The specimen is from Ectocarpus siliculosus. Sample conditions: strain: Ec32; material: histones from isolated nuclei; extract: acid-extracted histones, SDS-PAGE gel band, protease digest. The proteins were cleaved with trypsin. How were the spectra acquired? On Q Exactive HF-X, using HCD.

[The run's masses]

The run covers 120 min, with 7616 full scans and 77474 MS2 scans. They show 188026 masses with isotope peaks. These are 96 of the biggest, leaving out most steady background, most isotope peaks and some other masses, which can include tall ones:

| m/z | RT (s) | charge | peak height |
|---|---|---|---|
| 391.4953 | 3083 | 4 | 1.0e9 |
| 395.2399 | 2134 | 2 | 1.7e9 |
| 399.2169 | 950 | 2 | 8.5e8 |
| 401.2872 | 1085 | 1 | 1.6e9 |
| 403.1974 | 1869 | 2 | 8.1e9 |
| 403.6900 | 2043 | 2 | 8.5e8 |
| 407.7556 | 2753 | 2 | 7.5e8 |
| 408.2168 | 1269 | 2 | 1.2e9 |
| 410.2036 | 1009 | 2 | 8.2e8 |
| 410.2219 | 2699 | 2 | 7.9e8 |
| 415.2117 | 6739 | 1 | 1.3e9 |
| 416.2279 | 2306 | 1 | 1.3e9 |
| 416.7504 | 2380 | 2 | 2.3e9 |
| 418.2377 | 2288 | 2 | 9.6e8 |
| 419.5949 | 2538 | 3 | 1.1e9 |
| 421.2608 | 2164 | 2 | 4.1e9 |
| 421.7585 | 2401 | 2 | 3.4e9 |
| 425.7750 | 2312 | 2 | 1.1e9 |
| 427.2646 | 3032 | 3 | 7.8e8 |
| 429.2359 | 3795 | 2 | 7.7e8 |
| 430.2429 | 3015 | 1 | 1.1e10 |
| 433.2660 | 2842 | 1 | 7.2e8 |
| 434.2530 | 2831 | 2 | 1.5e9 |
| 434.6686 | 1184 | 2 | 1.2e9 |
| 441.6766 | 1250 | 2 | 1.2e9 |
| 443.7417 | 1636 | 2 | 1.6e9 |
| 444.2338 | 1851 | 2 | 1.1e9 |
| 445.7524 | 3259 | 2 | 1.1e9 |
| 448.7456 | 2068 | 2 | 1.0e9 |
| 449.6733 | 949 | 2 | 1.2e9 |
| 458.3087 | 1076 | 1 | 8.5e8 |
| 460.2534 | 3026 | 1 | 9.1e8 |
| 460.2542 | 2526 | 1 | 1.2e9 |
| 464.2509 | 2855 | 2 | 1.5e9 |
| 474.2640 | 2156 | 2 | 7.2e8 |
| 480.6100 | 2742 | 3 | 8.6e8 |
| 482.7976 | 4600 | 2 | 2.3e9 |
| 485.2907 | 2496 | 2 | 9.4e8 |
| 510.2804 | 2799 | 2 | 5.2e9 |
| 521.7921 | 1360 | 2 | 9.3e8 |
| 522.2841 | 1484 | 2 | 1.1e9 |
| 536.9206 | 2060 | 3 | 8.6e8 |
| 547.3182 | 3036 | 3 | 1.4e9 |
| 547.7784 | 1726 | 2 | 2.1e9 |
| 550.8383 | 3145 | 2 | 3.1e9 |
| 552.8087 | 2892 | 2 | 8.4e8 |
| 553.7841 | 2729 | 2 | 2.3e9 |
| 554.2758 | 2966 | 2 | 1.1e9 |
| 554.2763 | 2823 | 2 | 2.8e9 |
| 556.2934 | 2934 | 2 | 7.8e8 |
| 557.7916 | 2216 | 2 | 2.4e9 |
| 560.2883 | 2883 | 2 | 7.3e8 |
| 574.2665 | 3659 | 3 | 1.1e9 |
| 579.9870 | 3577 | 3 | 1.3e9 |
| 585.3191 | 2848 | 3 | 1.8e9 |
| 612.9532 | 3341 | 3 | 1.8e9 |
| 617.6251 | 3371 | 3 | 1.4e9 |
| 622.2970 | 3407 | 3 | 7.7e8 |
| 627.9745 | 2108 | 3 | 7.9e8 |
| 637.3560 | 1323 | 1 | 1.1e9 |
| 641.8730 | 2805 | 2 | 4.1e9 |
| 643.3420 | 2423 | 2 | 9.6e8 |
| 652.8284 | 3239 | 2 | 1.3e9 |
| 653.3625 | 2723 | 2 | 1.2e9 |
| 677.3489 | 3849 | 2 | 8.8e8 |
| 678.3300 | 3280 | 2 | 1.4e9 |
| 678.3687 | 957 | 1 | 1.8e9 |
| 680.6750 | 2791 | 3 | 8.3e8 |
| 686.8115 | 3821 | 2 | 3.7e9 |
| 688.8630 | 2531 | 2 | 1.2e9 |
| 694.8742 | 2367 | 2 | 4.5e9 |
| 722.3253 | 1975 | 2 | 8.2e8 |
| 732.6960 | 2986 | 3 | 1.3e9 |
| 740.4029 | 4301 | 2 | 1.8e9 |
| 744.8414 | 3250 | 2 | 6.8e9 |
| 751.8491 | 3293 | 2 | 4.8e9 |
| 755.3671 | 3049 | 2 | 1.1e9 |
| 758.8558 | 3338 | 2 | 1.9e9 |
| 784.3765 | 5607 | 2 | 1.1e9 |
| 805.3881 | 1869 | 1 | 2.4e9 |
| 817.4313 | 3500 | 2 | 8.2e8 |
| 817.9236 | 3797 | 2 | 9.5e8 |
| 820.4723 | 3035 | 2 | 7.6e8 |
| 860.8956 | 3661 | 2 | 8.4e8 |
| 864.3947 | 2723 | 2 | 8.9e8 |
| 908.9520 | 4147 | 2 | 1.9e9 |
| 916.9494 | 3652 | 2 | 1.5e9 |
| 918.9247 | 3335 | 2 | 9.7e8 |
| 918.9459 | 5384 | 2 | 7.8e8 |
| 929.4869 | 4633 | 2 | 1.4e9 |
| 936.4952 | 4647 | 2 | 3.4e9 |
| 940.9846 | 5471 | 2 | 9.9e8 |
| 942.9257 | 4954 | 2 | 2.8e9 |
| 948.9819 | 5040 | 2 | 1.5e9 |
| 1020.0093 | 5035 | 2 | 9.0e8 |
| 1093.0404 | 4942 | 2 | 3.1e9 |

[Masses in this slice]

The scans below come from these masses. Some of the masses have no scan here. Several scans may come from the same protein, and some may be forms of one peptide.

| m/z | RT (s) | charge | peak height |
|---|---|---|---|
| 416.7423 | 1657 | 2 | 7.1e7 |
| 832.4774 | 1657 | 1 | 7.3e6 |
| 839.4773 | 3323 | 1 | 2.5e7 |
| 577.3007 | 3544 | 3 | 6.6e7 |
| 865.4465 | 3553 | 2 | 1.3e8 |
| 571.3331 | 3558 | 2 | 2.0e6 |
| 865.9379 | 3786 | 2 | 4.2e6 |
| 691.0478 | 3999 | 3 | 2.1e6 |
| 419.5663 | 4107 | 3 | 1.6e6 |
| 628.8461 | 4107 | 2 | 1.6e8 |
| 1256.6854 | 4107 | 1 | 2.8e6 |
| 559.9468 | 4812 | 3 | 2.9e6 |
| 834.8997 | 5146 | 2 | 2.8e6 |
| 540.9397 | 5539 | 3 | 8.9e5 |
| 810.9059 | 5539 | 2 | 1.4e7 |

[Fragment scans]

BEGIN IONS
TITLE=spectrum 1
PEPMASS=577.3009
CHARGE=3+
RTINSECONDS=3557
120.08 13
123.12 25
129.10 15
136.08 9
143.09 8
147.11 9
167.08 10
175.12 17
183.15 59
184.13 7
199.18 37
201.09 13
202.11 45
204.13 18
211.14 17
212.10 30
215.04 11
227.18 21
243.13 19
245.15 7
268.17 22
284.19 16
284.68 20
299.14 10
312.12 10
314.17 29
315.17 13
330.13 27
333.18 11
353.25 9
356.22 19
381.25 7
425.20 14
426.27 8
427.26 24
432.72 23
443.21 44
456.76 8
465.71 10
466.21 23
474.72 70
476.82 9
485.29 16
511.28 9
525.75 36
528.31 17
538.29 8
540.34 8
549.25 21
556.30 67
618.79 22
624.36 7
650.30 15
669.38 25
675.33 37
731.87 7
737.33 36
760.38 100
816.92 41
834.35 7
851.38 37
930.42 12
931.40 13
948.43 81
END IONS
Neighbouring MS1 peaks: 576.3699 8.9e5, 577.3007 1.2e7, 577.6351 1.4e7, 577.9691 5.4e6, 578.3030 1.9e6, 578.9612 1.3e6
Fragment ions: 147.11 is y1 +K, 204.13 is y2 +G, 333.18 is y3 +E, 549.25 is y5 +SE, 650.30 is y6 +T, 737.33 is y7 +S, 851.38 is y8 +N, 948.43 is y9 +P, 474.72 is y9²⁺, 227.18 is b2 +II, 356.22 is b3 +E, 427.26 is b4 +A, 556.30 is b5 +E, 669.38 is b6 +L, 129.10 is y1-H2O, 315.17 is y3-H2O, 834.35 is y8-NH3, 930.42 is y9-H2O, 931.40 is y9-NH3, 465.71 is y9-H2O²⁺, 466.21 is y9-NH3²⁺, 538.29 is b5-H2O, 199.18 is a2, 528.31 is a5, 183.15 is internal IP-CO, 201.09 is internal EA, 211.14 is internal IP, 212.10 is internal PN, 243.13 is internal IE, 299.14 is internal PNS, 312.12 is internal EAE-H2O, 314.17 is internal IEA, 330.13 is internal EAE, 443.21 is internal IEAE
Assignment: IIEAELIPNSTSEEGK
Confidence: 0.99
Protein: 14-3-3-like protein (1433:1, D7FN58)

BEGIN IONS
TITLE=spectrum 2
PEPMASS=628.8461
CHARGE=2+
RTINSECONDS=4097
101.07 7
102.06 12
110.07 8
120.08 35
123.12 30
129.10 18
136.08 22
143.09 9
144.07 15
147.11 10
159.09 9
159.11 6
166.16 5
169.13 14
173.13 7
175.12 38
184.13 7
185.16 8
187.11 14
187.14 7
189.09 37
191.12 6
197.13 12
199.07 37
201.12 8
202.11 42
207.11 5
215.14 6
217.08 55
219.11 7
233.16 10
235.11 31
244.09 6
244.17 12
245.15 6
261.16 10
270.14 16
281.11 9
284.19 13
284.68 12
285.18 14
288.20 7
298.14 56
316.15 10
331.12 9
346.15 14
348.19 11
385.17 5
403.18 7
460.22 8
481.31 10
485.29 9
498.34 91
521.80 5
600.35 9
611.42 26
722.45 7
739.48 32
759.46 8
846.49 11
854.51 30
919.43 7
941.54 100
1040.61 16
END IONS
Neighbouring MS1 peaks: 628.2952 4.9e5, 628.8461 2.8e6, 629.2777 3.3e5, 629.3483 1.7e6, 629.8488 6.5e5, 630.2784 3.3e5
Fragment ions: 175.12 is y1 +R, 288.20 is y2 +I, 498.34 is y4 +PL, 611.42 is y5 +L, 739.48 is y6 +Q, 854.51 is y7 +D, 941.54 is y8 +S, 1040.61 is y9 +V, 217.08 is b2 +DT, 316.15 is b3 +V, 403.18 is b4 +S, 481.31 is y4-NH3, 722.45 is y6-NH3, 199.07 is b2-H2O, 298.14 is b3-H2O, 385.17 is b4-H2O, 189.09 is a2, 159.11 is internal VS-CO, 173.13 is internal TV-CO, 187.11 is internal VS, 201.12 is internal TV, 244.09 is internal DQ, 331.12 is internal SDQ, 101.07 is Q immonium
Assignment: DTVSDQLPLIR
Confidence: 0.99
Protein: 14-3-3-like protein (1433:1, D7FN58)

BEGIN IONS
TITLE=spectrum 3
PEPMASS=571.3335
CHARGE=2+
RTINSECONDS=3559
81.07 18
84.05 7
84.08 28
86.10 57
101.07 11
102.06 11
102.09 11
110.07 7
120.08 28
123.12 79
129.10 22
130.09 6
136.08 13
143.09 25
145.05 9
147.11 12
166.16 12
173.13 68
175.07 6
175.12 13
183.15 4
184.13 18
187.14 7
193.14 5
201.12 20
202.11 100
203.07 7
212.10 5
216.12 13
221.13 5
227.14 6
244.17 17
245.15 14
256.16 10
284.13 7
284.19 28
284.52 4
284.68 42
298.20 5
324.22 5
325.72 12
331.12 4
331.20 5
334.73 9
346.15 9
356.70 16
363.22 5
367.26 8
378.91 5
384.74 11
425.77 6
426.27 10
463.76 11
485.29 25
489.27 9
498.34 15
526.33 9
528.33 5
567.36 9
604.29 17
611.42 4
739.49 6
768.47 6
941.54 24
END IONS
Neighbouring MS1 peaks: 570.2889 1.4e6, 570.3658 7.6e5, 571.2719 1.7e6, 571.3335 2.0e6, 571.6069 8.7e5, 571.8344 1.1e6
Against scan 2, the neutral mass is about 115.03 Da lighter. Recurring here: scan 2's y1, y4, y5, y6 and y8. Shifted by that mass: scan 2's b3 to 201.12 (b2 here).
Fragment ions: 175.12 is y1 +R, 498.34 is y4 +PLI, 611.42 is y5 +L, 739.49 is y6 +Q, 941.54 is y8 +SD, 201.12 is b2 +TV, 173.13 is a2, 331.12 is internal SDQ, 84.05 is Q-NH3 immonium, 86.10 is L/I immonium, 101.07 is Q immonium
Assignment: TVSDQLPLIR
Confidence: 0.80
Other contenders: anything else - 0.20
Protein: 14-3-3-like protein (1433:1, D7FN58), if the peptide is right

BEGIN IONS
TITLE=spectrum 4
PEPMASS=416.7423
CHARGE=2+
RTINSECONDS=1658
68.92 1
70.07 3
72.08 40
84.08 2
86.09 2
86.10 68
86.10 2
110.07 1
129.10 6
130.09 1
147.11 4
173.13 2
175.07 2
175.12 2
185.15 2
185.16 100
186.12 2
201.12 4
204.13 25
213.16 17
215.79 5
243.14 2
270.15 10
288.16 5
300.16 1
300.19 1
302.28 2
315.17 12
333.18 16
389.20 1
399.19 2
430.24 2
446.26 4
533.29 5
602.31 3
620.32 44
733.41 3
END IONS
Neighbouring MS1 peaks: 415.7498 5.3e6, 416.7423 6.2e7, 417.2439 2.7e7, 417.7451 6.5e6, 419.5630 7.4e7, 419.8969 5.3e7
Fragment ions: 147.11 is y1 +K, 204.13 is y2 +G, 333.18 is y3 +E, 446.26 is y4 +I, 533.29 is y5 +S, 620.32 is y6 +S, 733.41 is y7 +I, 213.16 is b2 +VI, 300.19 is b3 +S, 129.10 is y1-H2O, 130.09 is y1-NH3, 186.12 is y2-H2O, 315.17 is y3-H2O, 602.31 is y6-H2O, 185.16 is a2, 173.13 is internal IS-CO, 175.07 is internal SS, 201.12 is internal IS, 243.14 is internal IE, 270.15 is internal ISS-H2O, 288.16 is internal ISS, 300.16 is internal IEG, 72.08 is V immonium, 84.08 is K-NH3 immonium, 86.10 is L/I immonium
Assignment: VISSIEGK
Confidence: 0.99
Protein: 14-3-3-like protein (1433:1, D7FN58)

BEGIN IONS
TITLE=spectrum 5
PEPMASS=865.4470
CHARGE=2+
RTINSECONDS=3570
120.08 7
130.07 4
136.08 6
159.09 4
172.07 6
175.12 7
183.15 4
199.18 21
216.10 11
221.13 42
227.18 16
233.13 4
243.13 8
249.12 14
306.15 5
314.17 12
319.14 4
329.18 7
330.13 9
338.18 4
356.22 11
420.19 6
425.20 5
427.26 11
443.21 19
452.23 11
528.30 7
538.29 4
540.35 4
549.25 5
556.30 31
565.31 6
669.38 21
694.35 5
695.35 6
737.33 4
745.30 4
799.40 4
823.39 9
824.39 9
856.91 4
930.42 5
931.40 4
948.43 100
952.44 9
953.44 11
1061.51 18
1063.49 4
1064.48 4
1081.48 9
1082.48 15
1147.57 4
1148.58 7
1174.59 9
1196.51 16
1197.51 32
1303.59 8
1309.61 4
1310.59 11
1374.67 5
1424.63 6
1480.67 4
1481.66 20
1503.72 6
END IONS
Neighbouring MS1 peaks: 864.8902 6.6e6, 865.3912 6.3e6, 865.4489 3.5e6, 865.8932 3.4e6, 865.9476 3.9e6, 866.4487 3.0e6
The same neutral mass as scan 1, at another charge and at about the same time. Shared peaks include scan 1's b2, b3, b4, b5, b6, y5, y7 and y9.
Fragment ions: 549.25 is y5, 737.33 is y7 +ST, 948.43 is y9 +PN, 1061.51 is y10 +I, 1174.59 is y11 +L, 1374.67 is y13 +AE, 1503.72 is y14 +E, 227.18 is b2 +II, 356.22 is b3 +E, 427.26 is b4 +A, 556.30 is b5 +E, 669.38 is b6 +L, 930.42 is y9-H2O, 931.40 is y9-NH3, 538.29 is b5-H2O, 199.18 is a2, 528.30 is a5, 314.17 is internal IEA, 330.13 is internal EAE, 443.21 is internal IEAE
Assignment: IIEAELIPNSTSEEGK
Confidence: 0.99
Protein: 14-3-3-like protein (1433:1, D7FN58)
Probably co-isolated: TFGNLDEEEEINYR, charge 2, m/z 864.89; its peaks: 175.12 is y1, 249.12 is b2, 306.15 is b3, 338.18 is y2, 420.19 is b4, 452.23 is y3, 565.31 is y4, 694.35 is y5, 823.39 is y6, 952.44 is y7, 1081.48 is y8, 1196.51 is y9

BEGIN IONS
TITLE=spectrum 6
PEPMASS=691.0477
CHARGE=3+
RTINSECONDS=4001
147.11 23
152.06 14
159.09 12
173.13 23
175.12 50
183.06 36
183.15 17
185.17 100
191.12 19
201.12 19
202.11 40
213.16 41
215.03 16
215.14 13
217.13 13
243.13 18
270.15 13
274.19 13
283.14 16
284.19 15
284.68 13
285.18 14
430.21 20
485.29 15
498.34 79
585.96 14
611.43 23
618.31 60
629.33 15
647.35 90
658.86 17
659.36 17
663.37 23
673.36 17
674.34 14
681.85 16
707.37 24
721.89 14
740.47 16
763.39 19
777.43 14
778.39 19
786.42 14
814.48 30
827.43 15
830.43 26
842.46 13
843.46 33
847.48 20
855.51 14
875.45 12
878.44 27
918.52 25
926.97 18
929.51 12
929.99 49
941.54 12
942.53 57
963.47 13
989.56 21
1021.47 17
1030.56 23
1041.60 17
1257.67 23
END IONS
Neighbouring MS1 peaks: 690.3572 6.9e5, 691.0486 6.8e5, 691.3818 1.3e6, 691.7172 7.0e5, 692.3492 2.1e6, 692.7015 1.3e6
Compared with scan 2, the neutral mass is about 814.44 Da heavier. Shared peaks include scan 2's y1, y4 and y5.
Fragment ions: 175.12 is y1 +R, 498.34 is y4 +PLI, 611.43 is y5 +L, 740.47 is y6 +Q(deam), 855.51 is y7 +D, 942.53 is y8 +S, 1041.60 is y9 +V, 1257.67 is y11 +DT, 629.33 is y11²⁺, 721.89 is y13²⁺ +GK, 786.42 is y14²⁺ +E, 929.99 is y17²⁺ +SSI, 213.16 is b2 +VI, 814.48 is b8, 1030.56 is b10 +DT, 778.39 is b15-H2O²⁺, 827.43 is b16-NH3²⁺, 185.17 is a2
Assignment: VISSIEGKDTVSDQ(deam)LPLIR
Confidence: 0.99
Protein: 14-3-3-like protein (1433:1, D7FN58)

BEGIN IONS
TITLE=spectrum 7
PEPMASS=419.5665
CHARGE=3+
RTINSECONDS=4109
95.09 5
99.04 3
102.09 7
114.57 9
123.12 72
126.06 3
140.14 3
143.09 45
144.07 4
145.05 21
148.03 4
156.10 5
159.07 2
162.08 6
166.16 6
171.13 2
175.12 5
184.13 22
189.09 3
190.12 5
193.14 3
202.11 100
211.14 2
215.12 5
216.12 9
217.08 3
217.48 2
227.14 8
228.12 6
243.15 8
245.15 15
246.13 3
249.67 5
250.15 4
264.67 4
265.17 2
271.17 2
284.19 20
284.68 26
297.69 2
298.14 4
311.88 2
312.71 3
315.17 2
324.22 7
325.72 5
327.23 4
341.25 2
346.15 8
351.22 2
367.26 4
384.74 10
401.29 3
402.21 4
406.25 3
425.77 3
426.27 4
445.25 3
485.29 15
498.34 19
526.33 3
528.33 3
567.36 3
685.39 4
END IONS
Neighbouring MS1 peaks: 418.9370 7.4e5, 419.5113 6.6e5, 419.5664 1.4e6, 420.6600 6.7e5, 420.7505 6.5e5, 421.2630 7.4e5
Same neutral mass as scan 2, in a different charge state and at about the same time. Recurring here: that scan's b2, y1 and y4.
Fragment ions: 175.12 is y1 +R, 401.29 is y3 +LI, 498.34 is y4 +P, 249.67 is y4²⁺, 217.08 is b2 +DT, 271.17 is y2-NH3, 298.14 is b3-H2O, 189.09 is a2
Assignment: DTVSDQLPLIR
Confidence: 0.90
Protein: 14-3-3-like protein (1433:1, D7FN58)

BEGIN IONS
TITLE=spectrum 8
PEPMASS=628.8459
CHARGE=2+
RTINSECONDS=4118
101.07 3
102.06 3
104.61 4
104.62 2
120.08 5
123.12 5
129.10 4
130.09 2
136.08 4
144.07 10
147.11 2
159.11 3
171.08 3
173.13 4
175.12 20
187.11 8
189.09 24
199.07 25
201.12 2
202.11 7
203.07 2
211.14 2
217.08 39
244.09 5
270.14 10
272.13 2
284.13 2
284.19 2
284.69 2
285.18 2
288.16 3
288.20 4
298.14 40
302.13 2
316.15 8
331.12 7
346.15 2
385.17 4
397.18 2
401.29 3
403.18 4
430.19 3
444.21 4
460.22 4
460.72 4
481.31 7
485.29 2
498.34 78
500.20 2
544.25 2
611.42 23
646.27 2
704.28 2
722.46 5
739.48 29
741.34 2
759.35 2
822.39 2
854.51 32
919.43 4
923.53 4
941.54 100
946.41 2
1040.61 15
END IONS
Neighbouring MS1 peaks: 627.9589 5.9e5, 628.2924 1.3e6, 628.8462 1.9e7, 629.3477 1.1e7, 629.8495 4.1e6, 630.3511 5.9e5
Same precursor as scan 2 and at about the same time. Recurring here: that scan's y1, y2, y4, y5, y6, y7, y8 and y9.
Fragment ions: 175.12 is y1 +R, 288.20 is y2 +I, 401.29 is y3 +L, 498.34 is y4 +P, 611.42 is y5 +L, 739.48 is y6 +Q, 854.51 is y7 +D, 941.54 is y8 +S, 1040.61 is y9 +V, 217.08 is b2 +DT, 316.15 is b3 +V, 403.18 is b4 +S, 646.27 is b6 +DQ, 759.35 is b7 +L, 481.31 is y4-NH3, 722.46 is y6-NH3, 923.53 is y8-H2O, 199.07 is b2-H2O, 298.14 is b3-H2O, 385.17 is b4-H2O, 500.20 is b5-H2O, 741.34 is b7-H2O, 189.09 is a2, 288.16 is a3, 159.11 is internal VS-CO, 173.13 is internal TV-CO, 187.11 is internal VS, 201.12 is internal TV, 203.07 is internal SD, 211.14 is internal LP, 244.09 is internal DQ, 284.13 is internal VSD-H2O, 302.13 is internal VSD, 331.12 is internal SDQ, 430.19 is internal VSDQ, 444.21 is internal SDQL, 101.07 is Q immonium
Assignment: DTVSDQLPLIR
Confidence: 0.99
Protein: 14-3-3-like protein (1433:1, D7FN58)

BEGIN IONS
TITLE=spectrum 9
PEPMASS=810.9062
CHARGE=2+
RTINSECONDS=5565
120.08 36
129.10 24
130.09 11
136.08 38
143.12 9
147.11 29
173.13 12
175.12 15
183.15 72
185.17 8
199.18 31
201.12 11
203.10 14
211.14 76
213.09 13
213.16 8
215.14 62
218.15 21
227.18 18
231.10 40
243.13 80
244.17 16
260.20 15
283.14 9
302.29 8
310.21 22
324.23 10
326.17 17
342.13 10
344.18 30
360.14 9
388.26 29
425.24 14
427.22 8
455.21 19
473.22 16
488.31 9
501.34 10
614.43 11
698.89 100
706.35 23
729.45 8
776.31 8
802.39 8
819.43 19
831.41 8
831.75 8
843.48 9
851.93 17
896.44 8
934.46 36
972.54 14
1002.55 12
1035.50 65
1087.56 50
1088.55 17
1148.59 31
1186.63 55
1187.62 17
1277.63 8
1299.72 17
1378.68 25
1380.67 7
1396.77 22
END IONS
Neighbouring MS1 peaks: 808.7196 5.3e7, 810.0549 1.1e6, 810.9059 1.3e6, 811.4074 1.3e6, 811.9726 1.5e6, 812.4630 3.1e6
Fragment ions: 147.11 is y1 +K, 260.20 is y2 +L, 488.31 is y4 +DI, 706.35 is y6 +CD, 819.43 is y7 +I, 934.46 is y8 +D, 1035.50 is y9 +T, 1148.59 is y10 +L, 1277.63 is y11 +E, 1378.68 is y12 +T, 243.13 is b2 +IE, 344.18 is b3 +T, 473.22 is b4 +E, 802.39 is b7 +LTD, 129.10 is y1-H2O, 130.09 is y1-NH3, 326.17 is b3-H2O, 455.21 is b4-H2O, 215.14 is a2, 342.13 is internal ETE-H2O, 360.14 is internal ETE
Assignment: IETELTDICDDILK
Confidence: 0.99
Protein: 14-3-3-like protein (1433:1, D7FN58)

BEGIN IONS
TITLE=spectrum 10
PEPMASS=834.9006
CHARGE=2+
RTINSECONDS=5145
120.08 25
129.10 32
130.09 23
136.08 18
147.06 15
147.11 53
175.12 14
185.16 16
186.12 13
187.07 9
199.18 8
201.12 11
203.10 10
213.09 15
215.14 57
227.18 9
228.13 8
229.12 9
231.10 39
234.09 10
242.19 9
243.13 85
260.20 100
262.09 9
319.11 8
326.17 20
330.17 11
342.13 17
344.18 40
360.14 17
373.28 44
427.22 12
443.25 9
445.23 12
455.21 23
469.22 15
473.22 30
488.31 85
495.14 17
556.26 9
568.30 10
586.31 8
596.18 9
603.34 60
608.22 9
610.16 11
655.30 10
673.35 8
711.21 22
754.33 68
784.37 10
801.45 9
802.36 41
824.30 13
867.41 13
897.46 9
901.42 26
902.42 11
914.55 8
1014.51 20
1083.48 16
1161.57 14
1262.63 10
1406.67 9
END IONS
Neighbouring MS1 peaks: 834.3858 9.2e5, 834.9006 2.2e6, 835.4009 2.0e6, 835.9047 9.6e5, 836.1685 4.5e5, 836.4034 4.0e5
Compared with scan 9, this peptide measures about 47.99 Da heavier. Shared peaks include that scan's b2, b3, b4, y1, y2 and y4. Shifted by that mass: that scan's y6 to 754.33, y7 to 867.41, y9 to 1083.48.
Fragment ions: 147.11 is y1 +K, 260.20 is y2 +L, 373.28 is y3 +I, 488.31 is y4 +D, 603.34 is y5 +D, 754.33 is y6 +C(triox), 867.41 is y7 +I, 1083.48 is y9 +TD, 243.13 is b2 +IE, 344.18 is b3 +T, 473.22 is b4 +E, 586.31 is b5 +L, 129.10 is y1-H2O, 130.09 is y1-NH3, 242.19 is y2-H2O, 326.17 is b3-H2O, 455.21 is b4-H2O, 568.30 is b5-H2O, 784.37 is b7-H2O, 897.46 is b8-H2O, 215.14 is a2, 445.23 is a4, 199.18 is internal IL-CO, 201.12 is internal DI-CO, 203.10 is internal ET-CO, 213.09 is internal ET-H2O, 227.18 is internal IL, 229.12 is internal DI, 231.10 is internal ET, 330.17 is internal LTD, 342.13 is internal ETE-H2O, 360.14 is internal ETE, 443.25 is internal LTDI, 495.14 is internal DIC(triox)D
Assignment: IETELTDIC(triox)DDILK
Confidence: 0.90
Protein: 14-3-3-like protein (1433:1, D7FN58)

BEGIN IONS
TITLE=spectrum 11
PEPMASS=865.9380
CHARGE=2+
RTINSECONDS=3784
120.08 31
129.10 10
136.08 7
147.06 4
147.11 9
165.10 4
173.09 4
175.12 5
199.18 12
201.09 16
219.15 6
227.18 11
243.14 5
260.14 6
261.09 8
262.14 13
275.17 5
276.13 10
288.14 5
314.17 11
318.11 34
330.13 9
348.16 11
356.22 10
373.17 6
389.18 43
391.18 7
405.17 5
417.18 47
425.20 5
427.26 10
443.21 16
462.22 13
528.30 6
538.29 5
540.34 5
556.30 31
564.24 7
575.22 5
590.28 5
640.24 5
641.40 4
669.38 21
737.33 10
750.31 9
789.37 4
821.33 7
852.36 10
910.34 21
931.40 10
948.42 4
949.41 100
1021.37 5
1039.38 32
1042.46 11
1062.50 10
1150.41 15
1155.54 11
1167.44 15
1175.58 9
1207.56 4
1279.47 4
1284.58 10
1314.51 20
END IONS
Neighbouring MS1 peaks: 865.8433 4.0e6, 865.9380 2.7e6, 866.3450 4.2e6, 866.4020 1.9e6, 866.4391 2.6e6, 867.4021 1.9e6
Relative to scan 1, the neutral mass is about 0.98 Da heavier. Recurring here: scan 1's b2, b3, b4, b5, b6, y1 and y7. Moved by the same mass: scan 1's y8 to 852.36, y9 to 949.41.
Fragment ions: 147.11 is y1 +K, 462.22 is y4 +EEG, 737.33 is y7 +STS, 852.36 is y8 +N(deam), 949.41 is y9 +P, 1062.50 is y10 +I, 1175.58 is y11 +L, 227.18 is b2 +II, 356.22 is b3 +E, 427.26 is b4 +A, 556.30 is b5 +E, 669.38 is b6 +L, 129.10 is y1-H2O, 931.40 is y9-H2O, 538.29 is b5-H2O, 199.18 is a2, 528.30 is a5, 314.17 is internal IEA, 330.13 is internal EAE, 443.21 is internal IEAE
Assignment: IIEAELIPN(deam)STSEEGK
Confidence: 0.99
Protein: 14-3-3-like protein (1433:1, D7FN58)

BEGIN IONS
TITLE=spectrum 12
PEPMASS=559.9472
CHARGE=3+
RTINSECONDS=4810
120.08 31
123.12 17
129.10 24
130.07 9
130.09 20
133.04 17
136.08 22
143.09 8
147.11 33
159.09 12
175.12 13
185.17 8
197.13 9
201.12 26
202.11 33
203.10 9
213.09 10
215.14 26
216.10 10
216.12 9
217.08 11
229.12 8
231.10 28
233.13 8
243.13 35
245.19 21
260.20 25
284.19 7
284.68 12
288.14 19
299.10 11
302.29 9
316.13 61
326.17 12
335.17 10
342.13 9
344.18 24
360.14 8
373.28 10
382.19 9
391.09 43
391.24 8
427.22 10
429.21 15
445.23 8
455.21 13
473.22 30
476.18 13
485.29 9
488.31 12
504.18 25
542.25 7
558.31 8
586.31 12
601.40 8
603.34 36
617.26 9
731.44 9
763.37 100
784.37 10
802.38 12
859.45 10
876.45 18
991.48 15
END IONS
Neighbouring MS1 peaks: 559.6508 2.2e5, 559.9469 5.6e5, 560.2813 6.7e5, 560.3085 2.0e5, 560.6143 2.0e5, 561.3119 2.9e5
Compared with scan 9, the neutral mass is about 57.02 Da heavier. Recurring here: scan 9's b2, b3, b4, b7, y1, y2 and y4. Shifted by that mass: that scan's y6 to 763.37, y7 to 876.45, y8 to 991.48.
Fragment ions: 147.11 is y1 +K, 260.20 is y2 +L, 373.28 is y3 +I, 488.31 is y4 +D, 603.34 is y5 +D, 763.37 is y6 +C(cam), 382.19 is y6²⁺, 876.45 is y7 +I, 991.48 is y8 +D, 243.13 is b2 +IE, 344.18 is b3 +T, 473.22 is b4 +E, 586.31 is b5 +L, 802.38 is b7 +TD, 129.10 is y1-H2O, 130.09 is y1-NH3, 326.17 is b3-H2O, 455.21 is b4-H2O, 784.37 is b7-H2O, 215.14 is a2, 445.23 is a4, 558.31 is a5, 201.12 is internal DI-CO, 203.10 is internal ET-CO, 213.09 is internal ET-H2O, 217.08 is internal TD, 229.12 is internal DI, 231.10 is internal ET, 342.13 is internal ETE-H2O, 360.14 is internal ETE, 391.09 is internal C(cam)DD, 504.18 is internal DIC(cam)D, 133.04 is C(cam) immonium
Assignment: IETELTDIC(cam)DDILK
Confidence: 0.99
Protein: 14-3-3-like protein (1433:1, D7FN58)

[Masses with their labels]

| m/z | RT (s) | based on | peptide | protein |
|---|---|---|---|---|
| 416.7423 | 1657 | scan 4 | VISSIEGK | 14-3-3-like protein (D7FN58) |
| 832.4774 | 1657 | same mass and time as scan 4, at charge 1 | VISSIEGK | 14-3-3-like protein (D7FN58) |
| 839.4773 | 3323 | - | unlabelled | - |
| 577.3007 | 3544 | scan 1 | IIEAELIPNSTSEEGK | 14-3-3-like protein (D7FN58) |
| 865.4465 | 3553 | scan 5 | IIEAELIPNSTSEEGK | 14-3-3-like protein (D7FN58) |
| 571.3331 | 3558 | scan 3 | TVSDQLPLIR (uncertain) | 14-3-3-like protein (D7FN58), if the peptide is right |
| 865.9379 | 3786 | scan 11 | IIEAELIPN(deam)STSEEGK | 14-3-3-like protein (D7FN58) |
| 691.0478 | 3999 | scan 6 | VISSIEGKDTVSDQ(deam)LPLIR | 14-3-3-like protein (D7FN58) |
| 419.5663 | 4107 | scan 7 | DTVSDQLPLIR | 14-3-3-like protein (D7FN58) |
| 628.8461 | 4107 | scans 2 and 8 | DTVSDQLPLIR | 14-3-3-like protein (D7FN58) |
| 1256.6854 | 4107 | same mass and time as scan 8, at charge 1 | DTVSDQLPLIR | 14-3-3-like protein (D7FN58) |
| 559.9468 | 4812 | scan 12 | IETELTDIC(cam)DDILK | 14-3-3-like protein (D7FN58) |
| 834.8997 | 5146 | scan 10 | IETELTDIC(triox)DDILK | 14-3-3-like protein (D7FN58) |
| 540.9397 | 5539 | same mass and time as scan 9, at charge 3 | IETELTDICDDILK | 14-3-3-like protein (D7FN58) |
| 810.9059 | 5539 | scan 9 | IETELTDICDDILK | 14-3-3-like protein (D7FN58) |

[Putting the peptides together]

- Scans 1, 2, 4, 5, 6, 7, 8, 9, 10, 11 and 12: 5 peptides of 14-3-3-like protein (1433:1, D7FN58). These scans cover residues 62-80 and 86-115 of its 250 residues. Scan 3 may belong here too.